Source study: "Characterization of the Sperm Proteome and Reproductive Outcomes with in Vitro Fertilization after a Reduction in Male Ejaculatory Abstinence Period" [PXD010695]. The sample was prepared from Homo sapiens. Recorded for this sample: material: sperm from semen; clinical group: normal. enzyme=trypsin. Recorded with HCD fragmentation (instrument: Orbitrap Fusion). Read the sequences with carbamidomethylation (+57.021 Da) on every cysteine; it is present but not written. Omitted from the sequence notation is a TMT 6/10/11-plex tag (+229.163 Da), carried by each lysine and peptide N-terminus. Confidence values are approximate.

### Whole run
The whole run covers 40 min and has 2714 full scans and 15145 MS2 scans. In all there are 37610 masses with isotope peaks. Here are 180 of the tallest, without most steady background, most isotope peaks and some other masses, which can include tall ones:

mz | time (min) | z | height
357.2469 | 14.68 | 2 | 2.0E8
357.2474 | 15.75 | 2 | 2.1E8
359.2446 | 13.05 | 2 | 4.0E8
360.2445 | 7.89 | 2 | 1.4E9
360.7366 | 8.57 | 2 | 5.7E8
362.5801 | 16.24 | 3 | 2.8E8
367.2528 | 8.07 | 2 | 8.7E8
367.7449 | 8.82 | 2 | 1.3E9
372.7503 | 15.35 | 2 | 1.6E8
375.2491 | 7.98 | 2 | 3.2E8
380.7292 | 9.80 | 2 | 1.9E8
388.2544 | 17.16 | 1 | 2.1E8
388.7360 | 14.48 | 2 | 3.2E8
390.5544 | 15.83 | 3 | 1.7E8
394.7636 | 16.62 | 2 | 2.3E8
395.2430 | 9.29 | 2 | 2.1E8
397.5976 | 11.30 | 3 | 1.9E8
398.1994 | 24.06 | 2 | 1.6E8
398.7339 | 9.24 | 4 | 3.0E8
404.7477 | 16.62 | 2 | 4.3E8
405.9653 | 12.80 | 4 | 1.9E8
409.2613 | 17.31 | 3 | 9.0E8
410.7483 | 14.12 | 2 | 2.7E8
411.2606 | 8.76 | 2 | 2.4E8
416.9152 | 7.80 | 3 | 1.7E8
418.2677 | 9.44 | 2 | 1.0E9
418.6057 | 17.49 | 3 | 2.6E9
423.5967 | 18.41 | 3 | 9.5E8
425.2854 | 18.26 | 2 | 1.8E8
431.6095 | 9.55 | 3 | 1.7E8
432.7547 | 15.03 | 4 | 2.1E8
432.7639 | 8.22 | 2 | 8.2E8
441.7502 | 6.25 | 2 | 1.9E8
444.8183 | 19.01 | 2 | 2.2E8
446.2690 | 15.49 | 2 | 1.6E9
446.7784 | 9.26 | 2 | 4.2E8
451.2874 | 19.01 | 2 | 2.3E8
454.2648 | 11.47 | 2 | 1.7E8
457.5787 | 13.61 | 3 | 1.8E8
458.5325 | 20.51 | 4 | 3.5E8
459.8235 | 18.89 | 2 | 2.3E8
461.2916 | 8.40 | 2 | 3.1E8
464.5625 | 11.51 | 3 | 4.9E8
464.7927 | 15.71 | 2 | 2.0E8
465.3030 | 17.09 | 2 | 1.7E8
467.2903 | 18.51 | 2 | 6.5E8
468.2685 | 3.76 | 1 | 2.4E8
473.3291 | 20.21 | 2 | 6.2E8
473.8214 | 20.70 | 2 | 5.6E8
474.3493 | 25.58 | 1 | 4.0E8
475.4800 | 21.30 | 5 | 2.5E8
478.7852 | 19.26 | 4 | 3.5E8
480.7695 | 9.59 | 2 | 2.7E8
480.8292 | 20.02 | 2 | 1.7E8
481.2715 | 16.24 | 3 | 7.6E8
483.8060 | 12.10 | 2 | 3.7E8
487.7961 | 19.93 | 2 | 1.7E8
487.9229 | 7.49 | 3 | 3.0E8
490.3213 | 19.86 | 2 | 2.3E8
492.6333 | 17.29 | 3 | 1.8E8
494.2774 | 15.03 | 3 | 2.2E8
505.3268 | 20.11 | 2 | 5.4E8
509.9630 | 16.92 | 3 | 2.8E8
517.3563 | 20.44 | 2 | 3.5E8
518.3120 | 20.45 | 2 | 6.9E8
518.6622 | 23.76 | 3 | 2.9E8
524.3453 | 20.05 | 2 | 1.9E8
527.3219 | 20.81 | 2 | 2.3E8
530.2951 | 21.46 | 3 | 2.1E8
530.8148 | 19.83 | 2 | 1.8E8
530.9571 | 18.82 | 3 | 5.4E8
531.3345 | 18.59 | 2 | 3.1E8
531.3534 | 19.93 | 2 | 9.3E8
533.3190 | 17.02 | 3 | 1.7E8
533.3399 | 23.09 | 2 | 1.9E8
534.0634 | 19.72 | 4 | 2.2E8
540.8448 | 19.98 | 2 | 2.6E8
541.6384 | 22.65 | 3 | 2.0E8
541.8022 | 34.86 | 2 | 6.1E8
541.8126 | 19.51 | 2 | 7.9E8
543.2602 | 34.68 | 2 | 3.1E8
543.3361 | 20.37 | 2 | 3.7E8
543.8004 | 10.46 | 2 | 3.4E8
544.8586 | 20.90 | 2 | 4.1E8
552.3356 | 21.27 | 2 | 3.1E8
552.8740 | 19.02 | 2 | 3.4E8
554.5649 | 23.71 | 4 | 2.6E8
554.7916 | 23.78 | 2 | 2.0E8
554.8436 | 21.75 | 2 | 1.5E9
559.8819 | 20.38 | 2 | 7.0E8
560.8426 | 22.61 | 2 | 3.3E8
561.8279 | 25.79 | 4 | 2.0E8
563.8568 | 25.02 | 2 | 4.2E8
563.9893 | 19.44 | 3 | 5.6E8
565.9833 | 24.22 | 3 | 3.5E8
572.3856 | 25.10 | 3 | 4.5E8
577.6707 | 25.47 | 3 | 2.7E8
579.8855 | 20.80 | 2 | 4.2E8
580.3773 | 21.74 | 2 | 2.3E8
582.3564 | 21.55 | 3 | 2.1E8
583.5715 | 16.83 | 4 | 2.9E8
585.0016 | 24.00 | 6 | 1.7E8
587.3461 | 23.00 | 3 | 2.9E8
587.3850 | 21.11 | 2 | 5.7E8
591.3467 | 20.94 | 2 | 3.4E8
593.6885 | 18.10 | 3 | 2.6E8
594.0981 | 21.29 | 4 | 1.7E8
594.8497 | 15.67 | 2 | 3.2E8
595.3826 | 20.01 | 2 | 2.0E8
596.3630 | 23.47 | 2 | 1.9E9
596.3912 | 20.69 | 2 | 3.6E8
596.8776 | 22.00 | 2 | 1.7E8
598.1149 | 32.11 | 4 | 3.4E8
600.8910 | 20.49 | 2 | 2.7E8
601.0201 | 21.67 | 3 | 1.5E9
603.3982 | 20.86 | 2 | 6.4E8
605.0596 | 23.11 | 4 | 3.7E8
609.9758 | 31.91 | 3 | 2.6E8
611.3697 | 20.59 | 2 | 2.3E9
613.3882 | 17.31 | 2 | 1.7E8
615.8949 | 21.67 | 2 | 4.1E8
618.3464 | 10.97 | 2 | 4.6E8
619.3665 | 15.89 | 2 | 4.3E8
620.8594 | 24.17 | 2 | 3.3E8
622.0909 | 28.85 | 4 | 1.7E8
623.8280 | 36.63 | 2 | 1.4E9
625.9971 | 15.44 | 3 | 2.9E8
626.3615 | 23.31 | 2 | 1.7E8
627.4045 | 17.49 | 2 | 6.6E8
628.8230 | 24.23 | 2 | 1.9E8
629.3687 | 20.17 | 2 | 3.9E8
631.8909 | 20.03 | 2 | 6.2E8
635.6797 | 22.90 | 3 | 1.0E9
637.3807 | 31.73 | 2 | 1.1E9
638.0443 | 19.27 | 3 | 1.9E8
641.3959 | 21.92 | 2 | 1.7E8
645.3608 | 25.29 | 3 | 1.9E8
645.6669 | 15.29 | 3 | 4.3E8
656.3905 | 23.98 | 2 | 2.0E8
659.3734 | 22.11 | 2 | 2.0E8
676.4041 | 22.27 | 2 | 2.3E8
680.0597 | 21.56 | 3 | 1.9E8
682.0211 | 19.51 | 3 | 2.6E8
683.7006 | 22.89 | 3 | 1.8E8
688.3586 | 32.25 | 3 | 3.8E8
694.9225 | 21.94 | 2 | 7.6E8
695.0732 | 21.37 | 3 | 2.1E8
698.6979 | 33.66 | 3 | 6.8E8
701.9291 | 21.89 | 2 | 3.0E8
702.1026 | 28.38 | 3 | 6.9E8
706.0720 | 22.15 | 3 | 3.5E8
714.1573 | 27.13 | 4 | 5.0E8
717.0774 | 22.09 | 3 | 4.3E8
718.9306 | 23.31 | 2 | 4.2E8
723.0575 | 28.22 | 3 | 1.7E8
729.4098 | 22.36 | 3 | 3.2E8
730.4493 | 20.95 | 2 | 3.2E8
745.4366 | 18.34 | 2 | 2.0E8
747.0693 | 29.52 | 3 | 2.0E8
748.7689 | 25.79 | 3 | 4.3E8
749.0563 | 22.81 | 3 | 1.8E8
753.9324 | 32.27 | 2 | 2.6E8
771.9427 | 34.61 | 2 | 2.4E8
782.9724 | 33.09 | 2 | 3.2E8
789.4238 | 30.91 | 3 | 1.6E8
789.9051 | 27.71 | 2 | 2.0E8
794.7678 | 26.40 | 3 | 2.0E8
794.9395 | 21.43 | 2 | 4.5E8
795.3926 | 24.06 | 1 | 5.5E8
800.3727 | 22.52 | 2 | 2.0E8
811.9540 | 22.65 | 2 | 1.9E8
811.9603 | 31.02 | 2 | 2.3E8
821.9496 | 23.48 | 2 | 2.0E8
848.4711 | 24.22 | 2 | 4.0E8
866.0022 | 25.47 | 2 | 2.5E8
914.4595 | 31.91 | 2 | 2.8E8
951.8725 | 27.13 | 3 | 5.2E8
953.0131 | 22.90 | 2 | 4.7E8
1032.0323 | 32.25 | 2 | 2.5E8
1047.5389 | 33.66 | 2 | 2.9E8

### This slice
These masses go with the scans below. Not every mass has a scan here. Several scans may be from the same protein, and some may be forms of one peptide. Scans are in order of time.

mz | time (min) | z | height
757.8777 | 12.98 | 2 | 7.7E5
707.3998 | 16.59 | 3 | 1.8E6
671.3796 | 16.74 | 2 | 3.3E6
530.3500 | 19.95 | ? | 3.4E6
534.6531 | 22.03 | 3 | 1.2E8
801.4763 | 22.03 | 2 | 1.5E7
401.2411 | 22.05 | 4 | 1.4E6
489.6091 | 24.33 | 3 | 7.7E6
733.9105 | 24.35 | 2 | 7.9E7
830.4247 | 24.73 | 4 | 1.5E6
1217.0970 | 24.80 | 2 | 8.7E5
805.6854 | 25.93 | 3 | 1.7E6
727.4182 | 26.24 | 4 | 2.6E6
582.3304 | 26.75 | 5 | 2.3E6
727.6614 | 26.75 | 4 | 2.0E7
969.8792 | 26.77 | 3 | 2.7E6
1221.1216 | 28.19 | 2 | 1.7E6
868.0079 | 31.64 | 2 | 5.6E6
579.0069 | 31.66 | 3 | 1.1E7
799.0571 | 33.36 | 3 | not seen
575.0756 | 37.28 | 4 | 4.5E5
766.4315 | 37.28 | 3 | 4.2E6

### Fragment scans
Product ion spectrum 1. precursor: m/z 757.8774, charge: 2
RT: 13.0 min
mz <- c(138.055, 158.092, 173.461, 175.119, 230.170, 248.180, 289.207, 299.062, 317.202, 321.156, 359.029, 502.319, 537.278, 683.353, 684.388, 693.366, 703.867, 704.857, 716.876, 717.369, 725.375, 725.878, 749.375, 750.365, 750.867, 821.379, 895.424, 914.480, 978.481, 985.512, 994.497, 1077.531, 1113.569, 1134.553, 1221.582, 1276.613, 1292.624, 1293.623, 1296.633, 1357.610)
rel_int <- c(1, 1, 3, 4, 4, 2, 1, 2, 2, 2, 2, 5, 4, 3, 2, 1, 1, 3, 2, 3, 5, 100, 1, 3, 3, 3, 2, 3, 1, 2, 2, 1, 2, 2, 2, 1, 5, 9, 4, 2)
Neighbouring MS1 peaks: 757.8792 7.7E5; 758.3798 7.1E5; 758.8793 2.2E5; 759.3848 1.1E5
Top candidate: SGM(+15.99)VQTEAQYR (prob. 0.90)
Source protein: Tyrosine-protein phosphatase non-receptor type 11 (PTPN11, Q06124)
Peak annotations: 725.878 p-CH4SO^2; 230.170 whole tag; 537.278 y4; 175.119 y1; 914.480 b7-CH4SO; 1113.569 b9-CH4SO; 1134.553 y10-CH4SO; 994.497 y8; 895.424 y7; 321.156 y2-NH3; 985.512 b8-CH4SO; 317.202 b1; 684.388 b5-CH4SO; 978.481 b7; 289.207 a1; 1077.531 y9-CH4SO; 158.092 y1-NH3

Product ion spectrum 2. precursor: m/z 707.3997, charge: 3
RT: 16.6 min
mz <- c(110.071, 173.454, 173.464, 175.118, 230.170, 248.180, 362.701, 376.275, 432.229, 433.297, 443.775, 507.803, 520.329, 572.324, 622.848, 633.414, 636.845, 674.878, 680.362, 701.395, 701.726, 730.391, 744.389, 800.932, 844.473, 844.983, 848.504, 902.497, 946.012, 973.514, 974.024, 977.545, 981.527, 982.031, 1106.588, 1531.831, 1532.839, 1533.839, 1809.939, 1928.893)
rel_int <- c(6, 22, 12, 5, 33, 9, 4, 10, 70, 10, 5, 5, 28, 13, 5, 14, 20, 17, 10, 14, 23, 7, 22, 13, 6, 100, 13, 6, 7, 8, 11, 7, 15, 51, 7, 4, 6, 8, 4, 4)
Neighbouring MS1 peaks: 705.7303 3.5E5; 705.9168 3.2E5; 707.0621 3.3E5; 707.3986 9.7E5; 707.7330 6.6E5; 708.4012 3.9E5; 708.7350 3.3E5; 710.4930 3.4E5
Top candidate: SDPKQEESQISGK (prob. 0.99)
Source protein: Sperm surface protein Sp17 (SPA17, Q15506)
Peak annotations: 844.983 y11^2; 432.229 b2; 230.170 whole tag; 520.329 y3; 701.726 p-NH3^3; 744.389 b9^2; 636.845 b7^2; 701.395 p-H2O^3; 633.414 y4; 800.932 b10^2; 848.504 y6; 572.324 b6^2; 680.362 b8^2; 433.297 y2; 376.275 y1; 977.545 y7; 1106.588 y8; 902.497 y12^2; 443.775 b4^2; 507.803 b5^2

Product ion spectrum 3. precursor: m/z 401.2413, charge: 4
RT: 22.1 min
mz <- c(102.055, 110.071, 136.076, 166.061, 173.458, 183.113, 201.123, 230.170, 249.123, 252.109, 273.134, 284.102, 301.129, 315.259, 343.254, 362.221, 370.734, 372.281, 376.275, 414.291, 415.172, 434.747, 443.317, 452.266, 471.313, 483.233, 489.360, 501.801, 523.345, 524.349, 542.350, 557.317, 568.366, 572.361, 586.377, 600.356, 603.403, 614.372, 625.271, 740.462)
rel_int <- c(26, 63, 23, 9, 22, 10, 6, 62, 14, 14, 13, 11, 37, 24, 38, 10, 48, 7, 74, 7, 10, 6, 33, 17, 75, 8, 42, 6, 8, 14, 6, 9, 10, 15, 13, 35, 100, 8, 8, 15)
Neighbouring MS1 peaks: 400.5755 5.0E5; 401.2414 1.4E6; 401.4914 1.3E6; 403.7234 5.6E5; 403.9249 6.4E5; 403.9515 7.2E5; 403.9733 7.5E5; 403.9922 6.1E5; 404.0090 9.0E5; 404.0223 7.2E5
Top candidate: IGAEVYHNLK (prob. 0.99)
Source protein: Alpha-enolase (ENO1, P06733)
Peak annotations: 603.403 y3; 471.313 b3; 376.275 y1; 110.071 imm. H; 230.170 whole tag; 370.734 y4^2; 489.360 y2; 343.254 b1; 301.129 internal YH; 600.356 b4; 443.317 a3; 102.055 imm. E; 315.259 a1; 136.076 imm. Y; 452.266 y5^2; 740.462 y4; 572.361 a4; 252.109 internal HN; 586.377 y3-NH3; 273.134 internal YH-CO; 362.221 y4-NH3^2; 415.172 internal YHN; 557.317 y7-H2O^2; 372.281 a2; 501.801 y6^2

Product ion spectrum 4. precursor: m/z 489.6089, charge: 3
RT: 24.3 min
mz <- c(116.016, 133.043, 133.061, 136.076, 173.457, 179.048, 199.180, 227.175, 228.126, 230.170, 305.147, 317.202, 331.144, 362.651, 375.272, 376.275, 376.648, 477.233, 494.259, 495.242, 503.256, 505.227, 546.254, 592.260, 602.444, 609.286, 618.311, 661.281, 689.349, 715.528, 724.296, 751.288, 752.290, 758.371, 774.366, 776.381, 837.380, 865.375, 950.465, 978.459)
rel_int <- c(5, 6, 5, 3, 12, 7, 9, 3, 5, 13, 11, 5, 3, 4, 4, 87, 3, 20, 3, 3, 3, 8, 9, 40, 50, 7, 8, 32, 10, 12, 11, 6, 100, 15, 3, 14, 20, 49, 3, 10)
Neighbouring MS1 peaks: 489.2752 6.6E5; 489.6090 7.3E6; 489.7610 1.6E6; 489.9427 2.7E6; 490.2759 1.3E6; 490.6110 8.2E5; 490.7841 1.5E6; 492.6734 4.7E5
Top candidate: SCN(+0.98)CLLLK (prob. 0.99)
Source protein: Alpha-enolase (ENO1, P06733)
Peak annotations: 752.290 b4; 376.275 y1; 602.444 y3; 865.375 b5; 592.260 b3; 837.380 a5; 477.233 b2; 230.170 whole tag; 715.528 y4; 724.296 a4; 978.459 b6; 199.180 internal LL-CO; 133.043 imm. C(cam); 317.202 b1; 950.465 a6; 227.175 internal LL

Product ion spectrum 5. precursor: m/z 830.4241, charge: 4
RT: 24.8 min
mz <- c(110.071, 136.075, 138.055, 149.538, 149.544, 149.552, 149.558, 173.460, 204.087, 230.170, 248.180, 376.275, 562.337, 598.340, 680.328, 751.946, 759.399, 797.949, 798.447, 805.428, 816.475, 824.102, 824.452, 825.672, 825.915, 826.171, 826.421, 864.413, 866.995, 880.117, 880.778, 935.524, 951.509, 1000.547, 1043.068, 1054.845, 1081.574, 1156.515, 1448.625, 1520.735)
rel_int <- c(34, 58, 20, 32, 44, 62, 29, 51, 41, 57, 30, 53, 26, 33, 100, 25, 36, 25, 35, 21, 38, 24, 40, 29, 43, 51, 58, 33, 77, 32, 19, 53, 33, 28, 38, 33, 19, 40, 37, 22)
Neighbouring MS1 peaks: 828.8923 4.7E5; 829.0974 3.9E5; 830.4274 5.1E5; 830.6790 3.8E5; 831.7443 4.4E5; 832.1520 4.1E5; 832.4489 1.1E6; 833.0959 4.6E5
Top candidate: FMGDPSYEYEHTELQKVNEGEK at M+1 (prob. 0.90)
Source protein: Radial spoke head protein 9 homolog (RSPH9, Q9H1X1)
Peak annotations: 680.328 b4; 866.995 y11^2; 826.421 p-NH3^4+2i; 136.075 imm. Y; 230.170 whole tag; 935.524 y12^2; 376.275 y1; 826.171 p-NH3^4+i; 825.915 p-NH3^4; 1156.515 b8; 816.475 y10^2; 1448.625 b10; 110.071 imm. H; 864.413 b6; 880.117 y18^3; 825.672 p-H2O^4; 562.337 y3; 751.946 y9^2; 805.428 y5; 1081.574 y14^2

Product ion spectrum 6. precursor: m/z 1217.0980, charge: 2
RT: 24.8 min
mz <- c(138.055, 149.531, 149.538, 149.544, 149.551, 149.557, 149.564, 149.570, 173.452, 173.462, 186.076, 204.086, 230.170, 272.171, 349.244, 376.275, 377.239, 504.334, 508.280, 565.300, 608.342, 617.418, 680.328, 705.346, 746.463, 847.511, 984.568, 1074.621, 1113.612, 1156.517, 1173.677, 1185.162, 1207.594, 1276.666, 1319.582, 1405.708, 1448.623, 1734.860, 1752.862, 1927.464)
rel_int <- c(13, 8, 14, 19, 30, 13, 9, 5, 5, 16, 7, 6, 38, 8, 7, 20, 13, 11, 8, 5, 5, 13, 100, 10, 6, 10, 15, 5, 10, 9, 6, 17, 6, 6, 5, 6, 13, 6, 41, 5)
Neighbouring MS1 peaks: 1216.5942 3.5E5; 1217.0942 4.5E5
Top candidate: FMGDPSYEYEHTELQK at M+1 (prob. 0.99)
Source protein: Radial spoke head protein 9 homolog (RSPH9, Q9H1X1)
Peak annotations: 680.328 b4; 1752.862 y12; 230.170 whole tag; 376.275 y1; 984.568 y6; 1448.623 b10; 617.418 y3; 377.239 b1; 504.334 y2; 847.511 y5; 1113.612 y7; 1156.517 b8; 508.280 b2; 349.244 a1; 746.463 y4; 1207.594 p-H2O^2; 1276.666 y8; 1405.708 y9; 1734.860 y12-H2O; 565.300 b3; 1319.582 b9

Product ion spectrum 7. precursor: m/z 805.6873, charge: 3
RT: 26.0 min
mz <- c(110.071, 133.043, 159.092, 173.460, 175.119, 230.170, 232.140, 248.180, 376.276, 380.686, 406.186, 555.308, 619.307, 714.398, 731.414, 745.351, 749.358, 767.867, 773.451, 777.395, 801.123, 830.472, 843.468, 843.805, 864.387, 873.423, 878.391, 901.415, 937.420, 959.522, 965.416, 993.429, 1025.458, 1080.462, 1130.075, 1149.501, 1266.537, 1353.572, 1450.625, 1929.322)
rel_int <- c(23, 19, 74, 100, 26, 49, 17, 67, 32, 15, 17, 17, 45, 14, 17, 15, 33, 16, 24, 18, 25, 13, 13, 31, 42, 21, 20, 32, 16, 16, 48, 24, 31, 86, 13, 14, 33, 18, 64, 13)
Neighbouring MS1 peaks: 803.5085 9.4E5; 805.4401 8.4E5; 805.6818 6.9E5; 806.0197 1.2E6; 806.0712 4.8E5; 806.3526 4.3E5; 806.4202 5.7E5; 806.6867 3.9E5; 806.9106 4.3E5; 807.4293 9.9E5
Top candidate: M(+15.99)QNWCPSWSEDETLCAR (prob. 0.99)
Source protein: Eukaryotic translation initiation factor 2A (EIF2A, Q9BY44)
Peak annotations: 1080.462 y9; 159.092 imm. W; 1450.625 y12; 230.170 whole tag; 965.416 b5; 619.307 b3; 864.387 y7; 1266.537 y10; 749.358 y6; 901.415 b5-CH4SO; 175.119 y1; 993.429 y8; 133.043 imm. C(cam); 1353.572 y11; 555.308 b3-CH4SO; 406.186 y3; 937.420 a5; 1149.501 b7

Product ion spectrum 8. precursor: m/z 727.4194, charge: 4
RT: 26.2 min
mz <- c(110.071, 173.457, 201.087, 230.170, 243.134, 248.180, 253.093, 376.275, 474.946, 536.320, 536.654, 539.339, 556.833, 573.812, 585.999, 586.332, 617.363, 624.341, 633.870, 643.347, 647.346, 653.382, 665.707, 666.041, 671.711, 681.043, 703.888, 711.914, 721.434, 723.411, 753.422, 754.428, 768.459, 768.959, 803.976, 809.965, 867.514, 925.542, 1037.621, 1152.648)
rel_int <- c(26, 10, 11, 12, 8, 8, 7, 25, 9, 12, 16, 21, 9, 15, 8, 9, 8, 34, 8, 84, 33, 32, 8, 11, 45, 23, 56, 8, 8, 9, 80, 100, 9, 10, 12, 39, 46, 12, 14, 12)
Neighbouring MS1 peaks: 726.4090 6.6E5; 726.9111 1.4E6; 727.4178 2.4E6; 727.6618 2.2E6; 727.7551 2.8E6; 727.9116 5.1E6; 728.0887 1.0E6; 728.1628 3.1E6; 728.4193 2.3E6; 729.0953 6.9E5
Top candidate: SDKNNEFIVIHNGIITNYK (prob. 0.90)
Source protein: Glutamine--fructose-6-phosphate aminotransferase [isomerizing] 1 (GFPT1, Q06210)
Peak annotations: 754.428 y4; 753.422 b9^2; 703.888 b8^2; 867.514 y5; 809.965 b10^2; 647.346 b7^2; 653.382 y3; 110.071 imm. H; 376.275 y1; 539.339 y2; 573.812 b6^2; 1037.621 y7; 230.170 whole tag; 586.332 b11^3+i; 585.999 b11^3

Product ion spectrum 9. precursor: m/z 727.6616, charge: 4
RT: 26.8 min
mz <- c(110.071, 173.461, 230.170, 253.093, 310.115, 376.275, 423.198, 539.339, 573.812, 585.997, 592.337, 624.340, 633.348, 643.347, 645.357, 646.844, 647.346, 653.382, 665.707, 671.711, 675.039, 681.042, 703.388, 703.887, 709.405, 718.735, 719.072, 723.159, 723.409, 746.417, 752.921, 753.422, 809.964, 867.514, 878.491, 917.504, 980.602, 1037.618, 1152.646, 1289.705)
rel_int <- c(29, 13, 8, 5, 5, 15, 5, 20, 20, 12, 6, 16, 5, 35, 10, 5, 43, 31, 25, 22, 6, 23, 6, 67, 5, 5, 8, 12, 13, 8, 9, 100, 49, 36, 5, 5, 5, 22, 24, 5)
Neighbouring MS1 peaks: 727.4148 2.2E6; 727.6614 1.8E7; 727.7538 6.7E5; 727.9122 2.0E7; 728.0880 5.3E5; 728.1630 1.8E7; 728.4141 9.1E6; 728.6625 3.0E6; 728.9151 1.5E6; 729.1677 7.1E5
Compared with scan 8, this peptide measures about 0.97 Da heavier. Recurring here: scan 8's b9^2, b10^2, b11^3, y1, y2, y3, y5 and y7.
Top candidate: SDKNNEFIVIHN(+0.98)GIITNYK (prob. 0.99)
Source protein: Glutamine--fructose-6-phosphate aminotransferase [isomerizing] 1 (GFPT1, Q06210)
Peak annotations: 753.422 b9^2; 703.887 b8^2; 809.964 b10^2; 647.346 b7^2; 867.514 y5; 643.347 b13^3; 653.382 y3; 110.071 imm. H; 1152.646 y8; 681.042 b14^3; 1037.618 y7; 539.339 y2; 573.812 b6^2; 624.340 b12^3; 376.275 y1; 723.409 p-NH3^4; 585.997 b11^3; 723.159 p-H2O^4; 645.357 y9^2; 230.170 whole tag; 719.072 b15^3+i; 980.602 y6; 718.735 b15^3; 878.491 b11^2; 1289.705 y9; 253.093 internal HN(+0.98); 423.198 internal IHN(+0.98)G; 310.115 internal HN(+0.98)G

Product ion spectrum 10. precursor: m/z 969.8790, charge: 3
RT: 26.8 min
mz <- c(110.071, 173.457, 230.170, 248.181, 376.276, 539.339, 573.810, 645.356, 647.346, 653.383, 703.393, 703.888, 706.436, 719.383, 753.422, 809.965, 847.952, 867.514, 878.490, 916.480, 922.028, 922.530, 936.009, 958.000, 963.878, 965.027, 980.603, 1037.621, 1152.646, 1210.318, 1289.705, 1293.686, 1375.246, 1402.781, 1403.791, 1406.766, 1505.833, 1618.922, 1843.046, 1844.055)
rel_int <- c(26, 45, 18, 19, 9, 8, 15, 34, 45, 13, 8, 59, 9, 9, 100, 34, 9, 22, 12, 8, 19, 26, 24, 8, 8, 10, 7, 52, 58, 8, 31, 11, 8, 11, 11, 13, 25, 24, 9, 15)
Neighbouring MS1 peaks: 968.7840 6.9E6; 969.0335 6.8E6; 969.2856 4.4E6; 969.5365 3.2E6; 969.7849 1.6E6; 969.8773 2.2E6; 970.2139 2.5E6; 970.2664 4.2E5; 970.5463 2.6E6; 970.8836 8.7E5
Same neutral mass as scan 9, at another charge and at about the same time. Recurring here: scan 9's y2, y3, y5, y6, y7, y8, y9 and y9^2.
Top candidate: SDKNNEFIVIHN(+0.98)GIITNYK (prob. 0.99)
Source protein: Glutamine--fructose-6-phosphate aminotransferase [isomerizing] 1 (GFPT1, Q06210)
Peak annotations: 753.422 b9^2; 703.888 b8^2; 1152.646 y8; 1037.621 y7; 647.346 b7^2; 809.965 b10^2; 645.356 y9^2; 1289.705 y9; 110.071 imm. H; 1505.833 b9; 1618.922 b10; 936.009 b12^2; 867.514 y5; 230.170 whole tag; 573.810 b6^2; 653.383 y3; 1406.766 b8; 878.490 b11^2; 1403.791 y10+i; 1293.686 b7; 1402.781 y10; 376.276 y1; 963.878 p-H2O^3; 539.339 y2; 980.603 y6

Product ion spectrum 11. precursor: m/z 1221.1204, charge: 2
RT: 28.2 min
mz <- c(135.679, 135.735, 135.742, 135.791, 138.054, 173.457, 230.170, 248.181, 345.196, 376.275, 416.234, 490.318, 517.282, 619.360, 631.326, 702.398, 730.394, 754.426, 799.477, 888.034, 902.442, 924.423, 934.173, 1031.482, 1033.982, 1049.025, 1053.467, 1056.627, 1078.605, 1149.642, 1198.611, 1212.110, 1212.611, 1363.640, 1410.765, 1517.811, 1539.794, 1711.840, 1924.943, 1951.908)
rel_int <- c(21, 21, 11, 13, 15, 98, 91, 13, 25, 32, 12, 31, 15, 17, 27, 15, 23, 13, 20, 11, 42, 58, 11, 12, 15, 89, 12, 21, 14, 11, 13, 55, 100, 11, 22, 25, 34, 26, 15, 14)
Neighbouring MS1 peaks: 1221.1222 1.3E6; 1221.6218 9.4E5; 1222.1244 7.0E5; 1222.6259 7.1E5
Top candidate: unassigned

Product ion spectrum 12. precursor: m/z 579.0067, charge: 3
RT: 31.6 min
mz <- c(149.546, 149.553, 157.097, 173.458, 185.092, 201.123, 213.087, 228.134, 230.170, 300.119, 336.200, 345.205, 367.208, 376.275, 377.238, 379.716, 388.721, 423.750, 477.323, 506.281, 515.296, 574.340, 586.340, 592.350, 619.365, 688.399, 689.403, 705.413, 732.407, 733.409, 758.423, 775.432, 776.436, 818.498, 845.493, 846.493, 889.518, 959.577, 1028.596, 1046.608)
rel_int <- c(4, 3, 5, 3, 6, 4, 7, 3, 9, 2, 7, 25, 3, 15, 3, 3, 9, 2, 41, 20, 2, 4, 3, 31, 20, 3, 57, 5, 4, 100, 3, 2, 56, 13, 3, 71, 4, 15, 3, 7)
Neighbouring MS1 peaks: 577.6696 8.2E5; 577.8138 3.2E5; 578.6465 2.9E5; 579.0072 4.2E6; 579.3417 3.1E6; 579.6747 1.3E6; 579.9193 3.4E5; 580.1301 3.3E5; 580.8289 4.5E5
Top candidate: FEINLISPDTK (prob. 0.99)
Source protein: TBC1 domain family member 4 (TBC1D4, O60343)
Peak annotations: 733.409 b4; 846.493 b5; 689.403 y4; 776.436 y5; 477.323 y2; 592.350 y3; 345.205 y4^2; 619.365 b3; 506.281 b2; 959.577 b6; 376.275 y1; 818.498 a5; 388.721 y5^2; 230.170 whole tag; 336.200 y4-H2O^2; 1046.608 b7; 213.087 internal PD; 185.092 internal SP; 705.413 a4; 157.097 internal SP-CO; 889.518 y6; 201.123 internal IS; 574.340 y3-H2O; 377.238 b1; 379.716 y5-H2O^2; 758.423 y5-H2O; 1028.596 b7-H2O; 228.134 internal IN; 300.119 internal SPD

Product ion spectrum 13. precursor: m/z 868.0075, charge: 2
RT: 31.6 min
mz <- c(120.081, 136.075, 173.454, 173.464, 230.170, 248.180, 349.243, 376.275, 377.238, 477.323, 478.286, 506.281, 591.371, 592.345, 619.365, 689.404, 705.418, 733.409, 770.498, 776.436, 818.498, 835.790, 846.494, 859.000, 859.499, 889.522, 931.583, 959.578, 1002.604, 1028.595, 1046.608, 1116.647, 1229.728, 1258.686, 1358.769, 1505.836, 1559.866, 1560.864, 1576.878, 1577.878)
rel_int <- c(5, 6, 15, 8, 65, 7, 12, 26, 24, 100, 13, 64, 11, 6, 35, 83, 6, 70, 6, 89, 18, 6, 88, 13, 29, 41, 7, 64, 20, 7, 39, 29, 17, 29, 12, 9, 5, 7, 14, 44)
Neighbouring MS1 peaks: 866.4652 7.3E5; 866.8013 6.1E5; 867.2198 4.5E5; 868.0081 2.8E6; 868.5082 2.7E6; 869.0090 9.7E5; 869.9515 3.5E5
The same neutral mass as scan 12, at another charge and at about the same time. Recurring here: scan 12's b6, b7, y1, y2, y3, y4, y5 and y6.
Top candidate: FEINLISPDTK (prob. 0.99)
Source protein: TBC1 domain family member 4 (TBC1D4, O60343)
Peak annotations: 477.323 y2; 776.436 y5; 846.494 b5; 689.404 y4; 733.409 b4; 230.170 whole tag; 959.578 b6; 506.281 b2; 889.522 y6; 1046.608 b7; 619.365 b3; 859.499 p-NH3^2; 1116.647 y8; 1258.686 b9; 376.275 y1; 377.238 b1; 1002.604 y7; 818.498 a5; 1229.728 y9; 478.286 a2; 859.000 p-H2O^2; 349.243 a1; 1358.769 y10; 591.371 a3; 931.583 a6; 1028.595 b7-H2O; 705.418 a4; 592.345 y3; 120.081 imm. F

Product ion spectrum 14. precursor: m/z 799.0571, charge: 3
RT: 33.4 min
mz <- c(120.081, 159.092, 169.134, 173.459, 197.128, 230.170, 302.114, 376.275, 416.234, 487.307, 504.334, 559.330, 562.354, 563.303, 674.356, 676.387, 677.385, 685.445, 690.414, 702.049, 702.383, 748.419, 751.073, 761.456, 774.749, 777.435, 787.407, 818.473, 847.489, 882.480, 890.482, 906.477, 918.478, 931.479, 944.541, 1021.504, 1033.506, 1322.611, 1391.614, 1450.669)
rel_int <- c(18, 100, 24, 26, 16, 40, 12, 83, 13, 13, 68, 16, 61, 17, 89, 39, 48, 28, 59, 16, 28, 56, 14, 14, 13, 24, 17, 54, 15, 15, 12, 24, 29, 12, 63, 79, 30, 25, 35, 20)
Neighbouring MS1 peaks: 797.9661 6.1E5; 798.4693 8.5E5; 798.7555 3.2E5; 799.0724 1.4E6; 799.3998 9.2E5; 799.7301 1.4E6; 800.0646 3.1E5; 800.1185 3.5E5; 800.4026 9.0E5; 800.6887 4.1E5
Top candidate: SIEDPFDQDDWGAWQK (prob. 0.99)
Source protein: Alpha-enolase (ENO1, P06733)
Peak annotations: 159.092 imm. W; 674.356 b4; 376.275 y1; 504.334 y2; 690.414 y3; 818.473 y5; 230.170 whole tag; 1391.614 b10; 1033.506 b7; 918.478 b6; 120.081 imm. F; 559.330 b3; 761.456 y4; 487.307 y2-NH3; 302.114 internal DW; 890.482 a6

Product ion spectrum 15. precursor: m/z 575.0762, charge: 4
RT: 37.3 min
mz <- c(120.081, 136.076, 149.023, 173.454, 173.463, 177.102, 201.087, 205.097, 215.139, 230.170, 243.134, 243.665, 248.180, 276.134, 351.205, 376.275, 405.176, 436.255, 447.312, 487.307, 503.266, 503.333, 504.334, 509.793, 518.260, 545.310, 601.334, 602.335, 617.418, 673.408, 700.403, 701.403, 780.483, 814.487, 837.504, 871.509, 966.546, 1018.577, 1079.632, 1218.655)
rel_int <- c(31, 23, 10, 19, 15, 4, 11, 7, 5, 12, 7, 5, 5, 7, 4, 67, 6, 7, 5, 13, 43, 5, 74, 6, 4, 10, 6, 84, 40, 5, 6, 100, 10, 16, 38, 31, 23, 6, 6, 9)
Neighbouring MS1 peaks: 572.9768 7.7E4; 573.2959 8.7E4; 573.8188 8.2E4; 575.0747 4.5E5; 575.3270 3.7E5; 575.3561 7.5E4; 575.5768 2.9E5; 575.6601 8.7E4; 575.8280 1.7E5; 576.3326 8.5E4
Top candidate: ASDVVLGFAELEGYLQK (prob. 0.99)
Source protein: Galactose mutarotase (GALM, Q96C23)
Peak annotations: 701.403 b5; 602.335 b4; 504.334 y2; 376.275 y1; 503.266 b3; 617.418 y3; 837.504 y5; 871.509 b7; 120.081 imm. F; 966.546 y6; 136.076 imm. Y; 814.487 b6; 487.307 y2-NH3; 230.170 whole tag; 201.087 internal AE; 780.483 y4; 1218.655 b10; 276.134 internal GFA; 243.134 internal EL; 205.097 internal GF; 405.176 internal GFAE; 1018.577 b8; 1079.632 y7; 215.139 internal EL-CO; 673.408 a5; 177.102 internal GF-CO

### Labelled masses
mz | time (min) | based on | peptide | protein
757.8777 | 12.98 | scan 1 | SGM(+15.99)VQTEAQYR | PTPN11
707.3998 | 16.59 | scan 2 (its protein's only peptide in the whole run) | SDPKQEESQISGK | SPA17 (rests on one peptide)
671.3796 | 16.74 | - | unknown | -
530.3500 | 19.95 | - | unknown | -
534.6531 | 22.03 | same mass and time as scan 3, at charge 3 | IGAEVYHNLK | ENO1
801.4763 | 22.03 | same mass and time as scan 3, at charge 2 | IGAEVYHNLK | ENO1
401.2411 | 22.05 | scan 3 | IGAEVYHNLK | ENO1
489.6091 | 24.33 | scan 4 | SCN(+0.98)CLLLK | ENO1
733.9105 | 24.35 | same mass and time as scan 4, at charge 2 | SCN(+0.98)CLLLK | ENO1
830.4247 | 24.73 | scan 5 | FMGDPSYEYEHTELQKVNEGEK at M+1 | RSPH9
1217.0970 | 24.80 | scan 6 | FMGDPSYEYEHTELQK at M+1 | RSPH9
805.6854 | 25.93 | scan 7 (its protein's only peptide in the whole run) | M(+15.99)QNWCPSWSEDETLCAR | EIF2A (rests on one peptide)
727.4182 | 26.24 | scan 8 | SDKNNEFIVIHNGIITNYK | GFPT1
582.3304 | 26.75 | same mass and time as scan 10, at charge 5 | SDKNNEFIVIHN(+0.98)GIITNYK | GFPT1
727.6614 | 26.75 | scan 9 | SDKNNEFIVIHN(+0.98)GIITNYK | GFPT1
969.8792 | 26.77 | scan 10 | SDKNNEFIVIHN(+0.98)GIITNYK | GFPT1
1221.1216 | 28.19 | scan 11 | unknown | -
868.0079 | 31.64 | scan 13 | FEINLISPDTK | TBC1D4
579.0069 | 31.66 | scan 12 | FEINLISPDTK | TBC1D4
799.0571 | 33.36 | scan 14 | SIEDPFDQDDWGAWQK | ENO1
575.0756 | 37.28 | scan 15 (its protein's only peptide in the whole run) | ASDVVLGFAELEGYLQK | GALM (rests on one peptide)
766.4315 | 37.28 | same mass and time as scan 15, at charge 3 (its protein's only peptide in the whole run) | ASDVVLGFAELEGYLQK | GALM (rests on one peptide)

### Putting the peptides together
- Scans 3, 4 and 14: 3 peptides of Alpha-enolase (ENO1, P06733). These scans cover residues 184-193, 291-306 and 336-343 of its 434 residues.
- Scans 5 and 6: 2 peptides of Radial spoke head protein 9 homolog (RSPH9, Q9H1X1). These scans cover residues 103-124 of its 276 residues.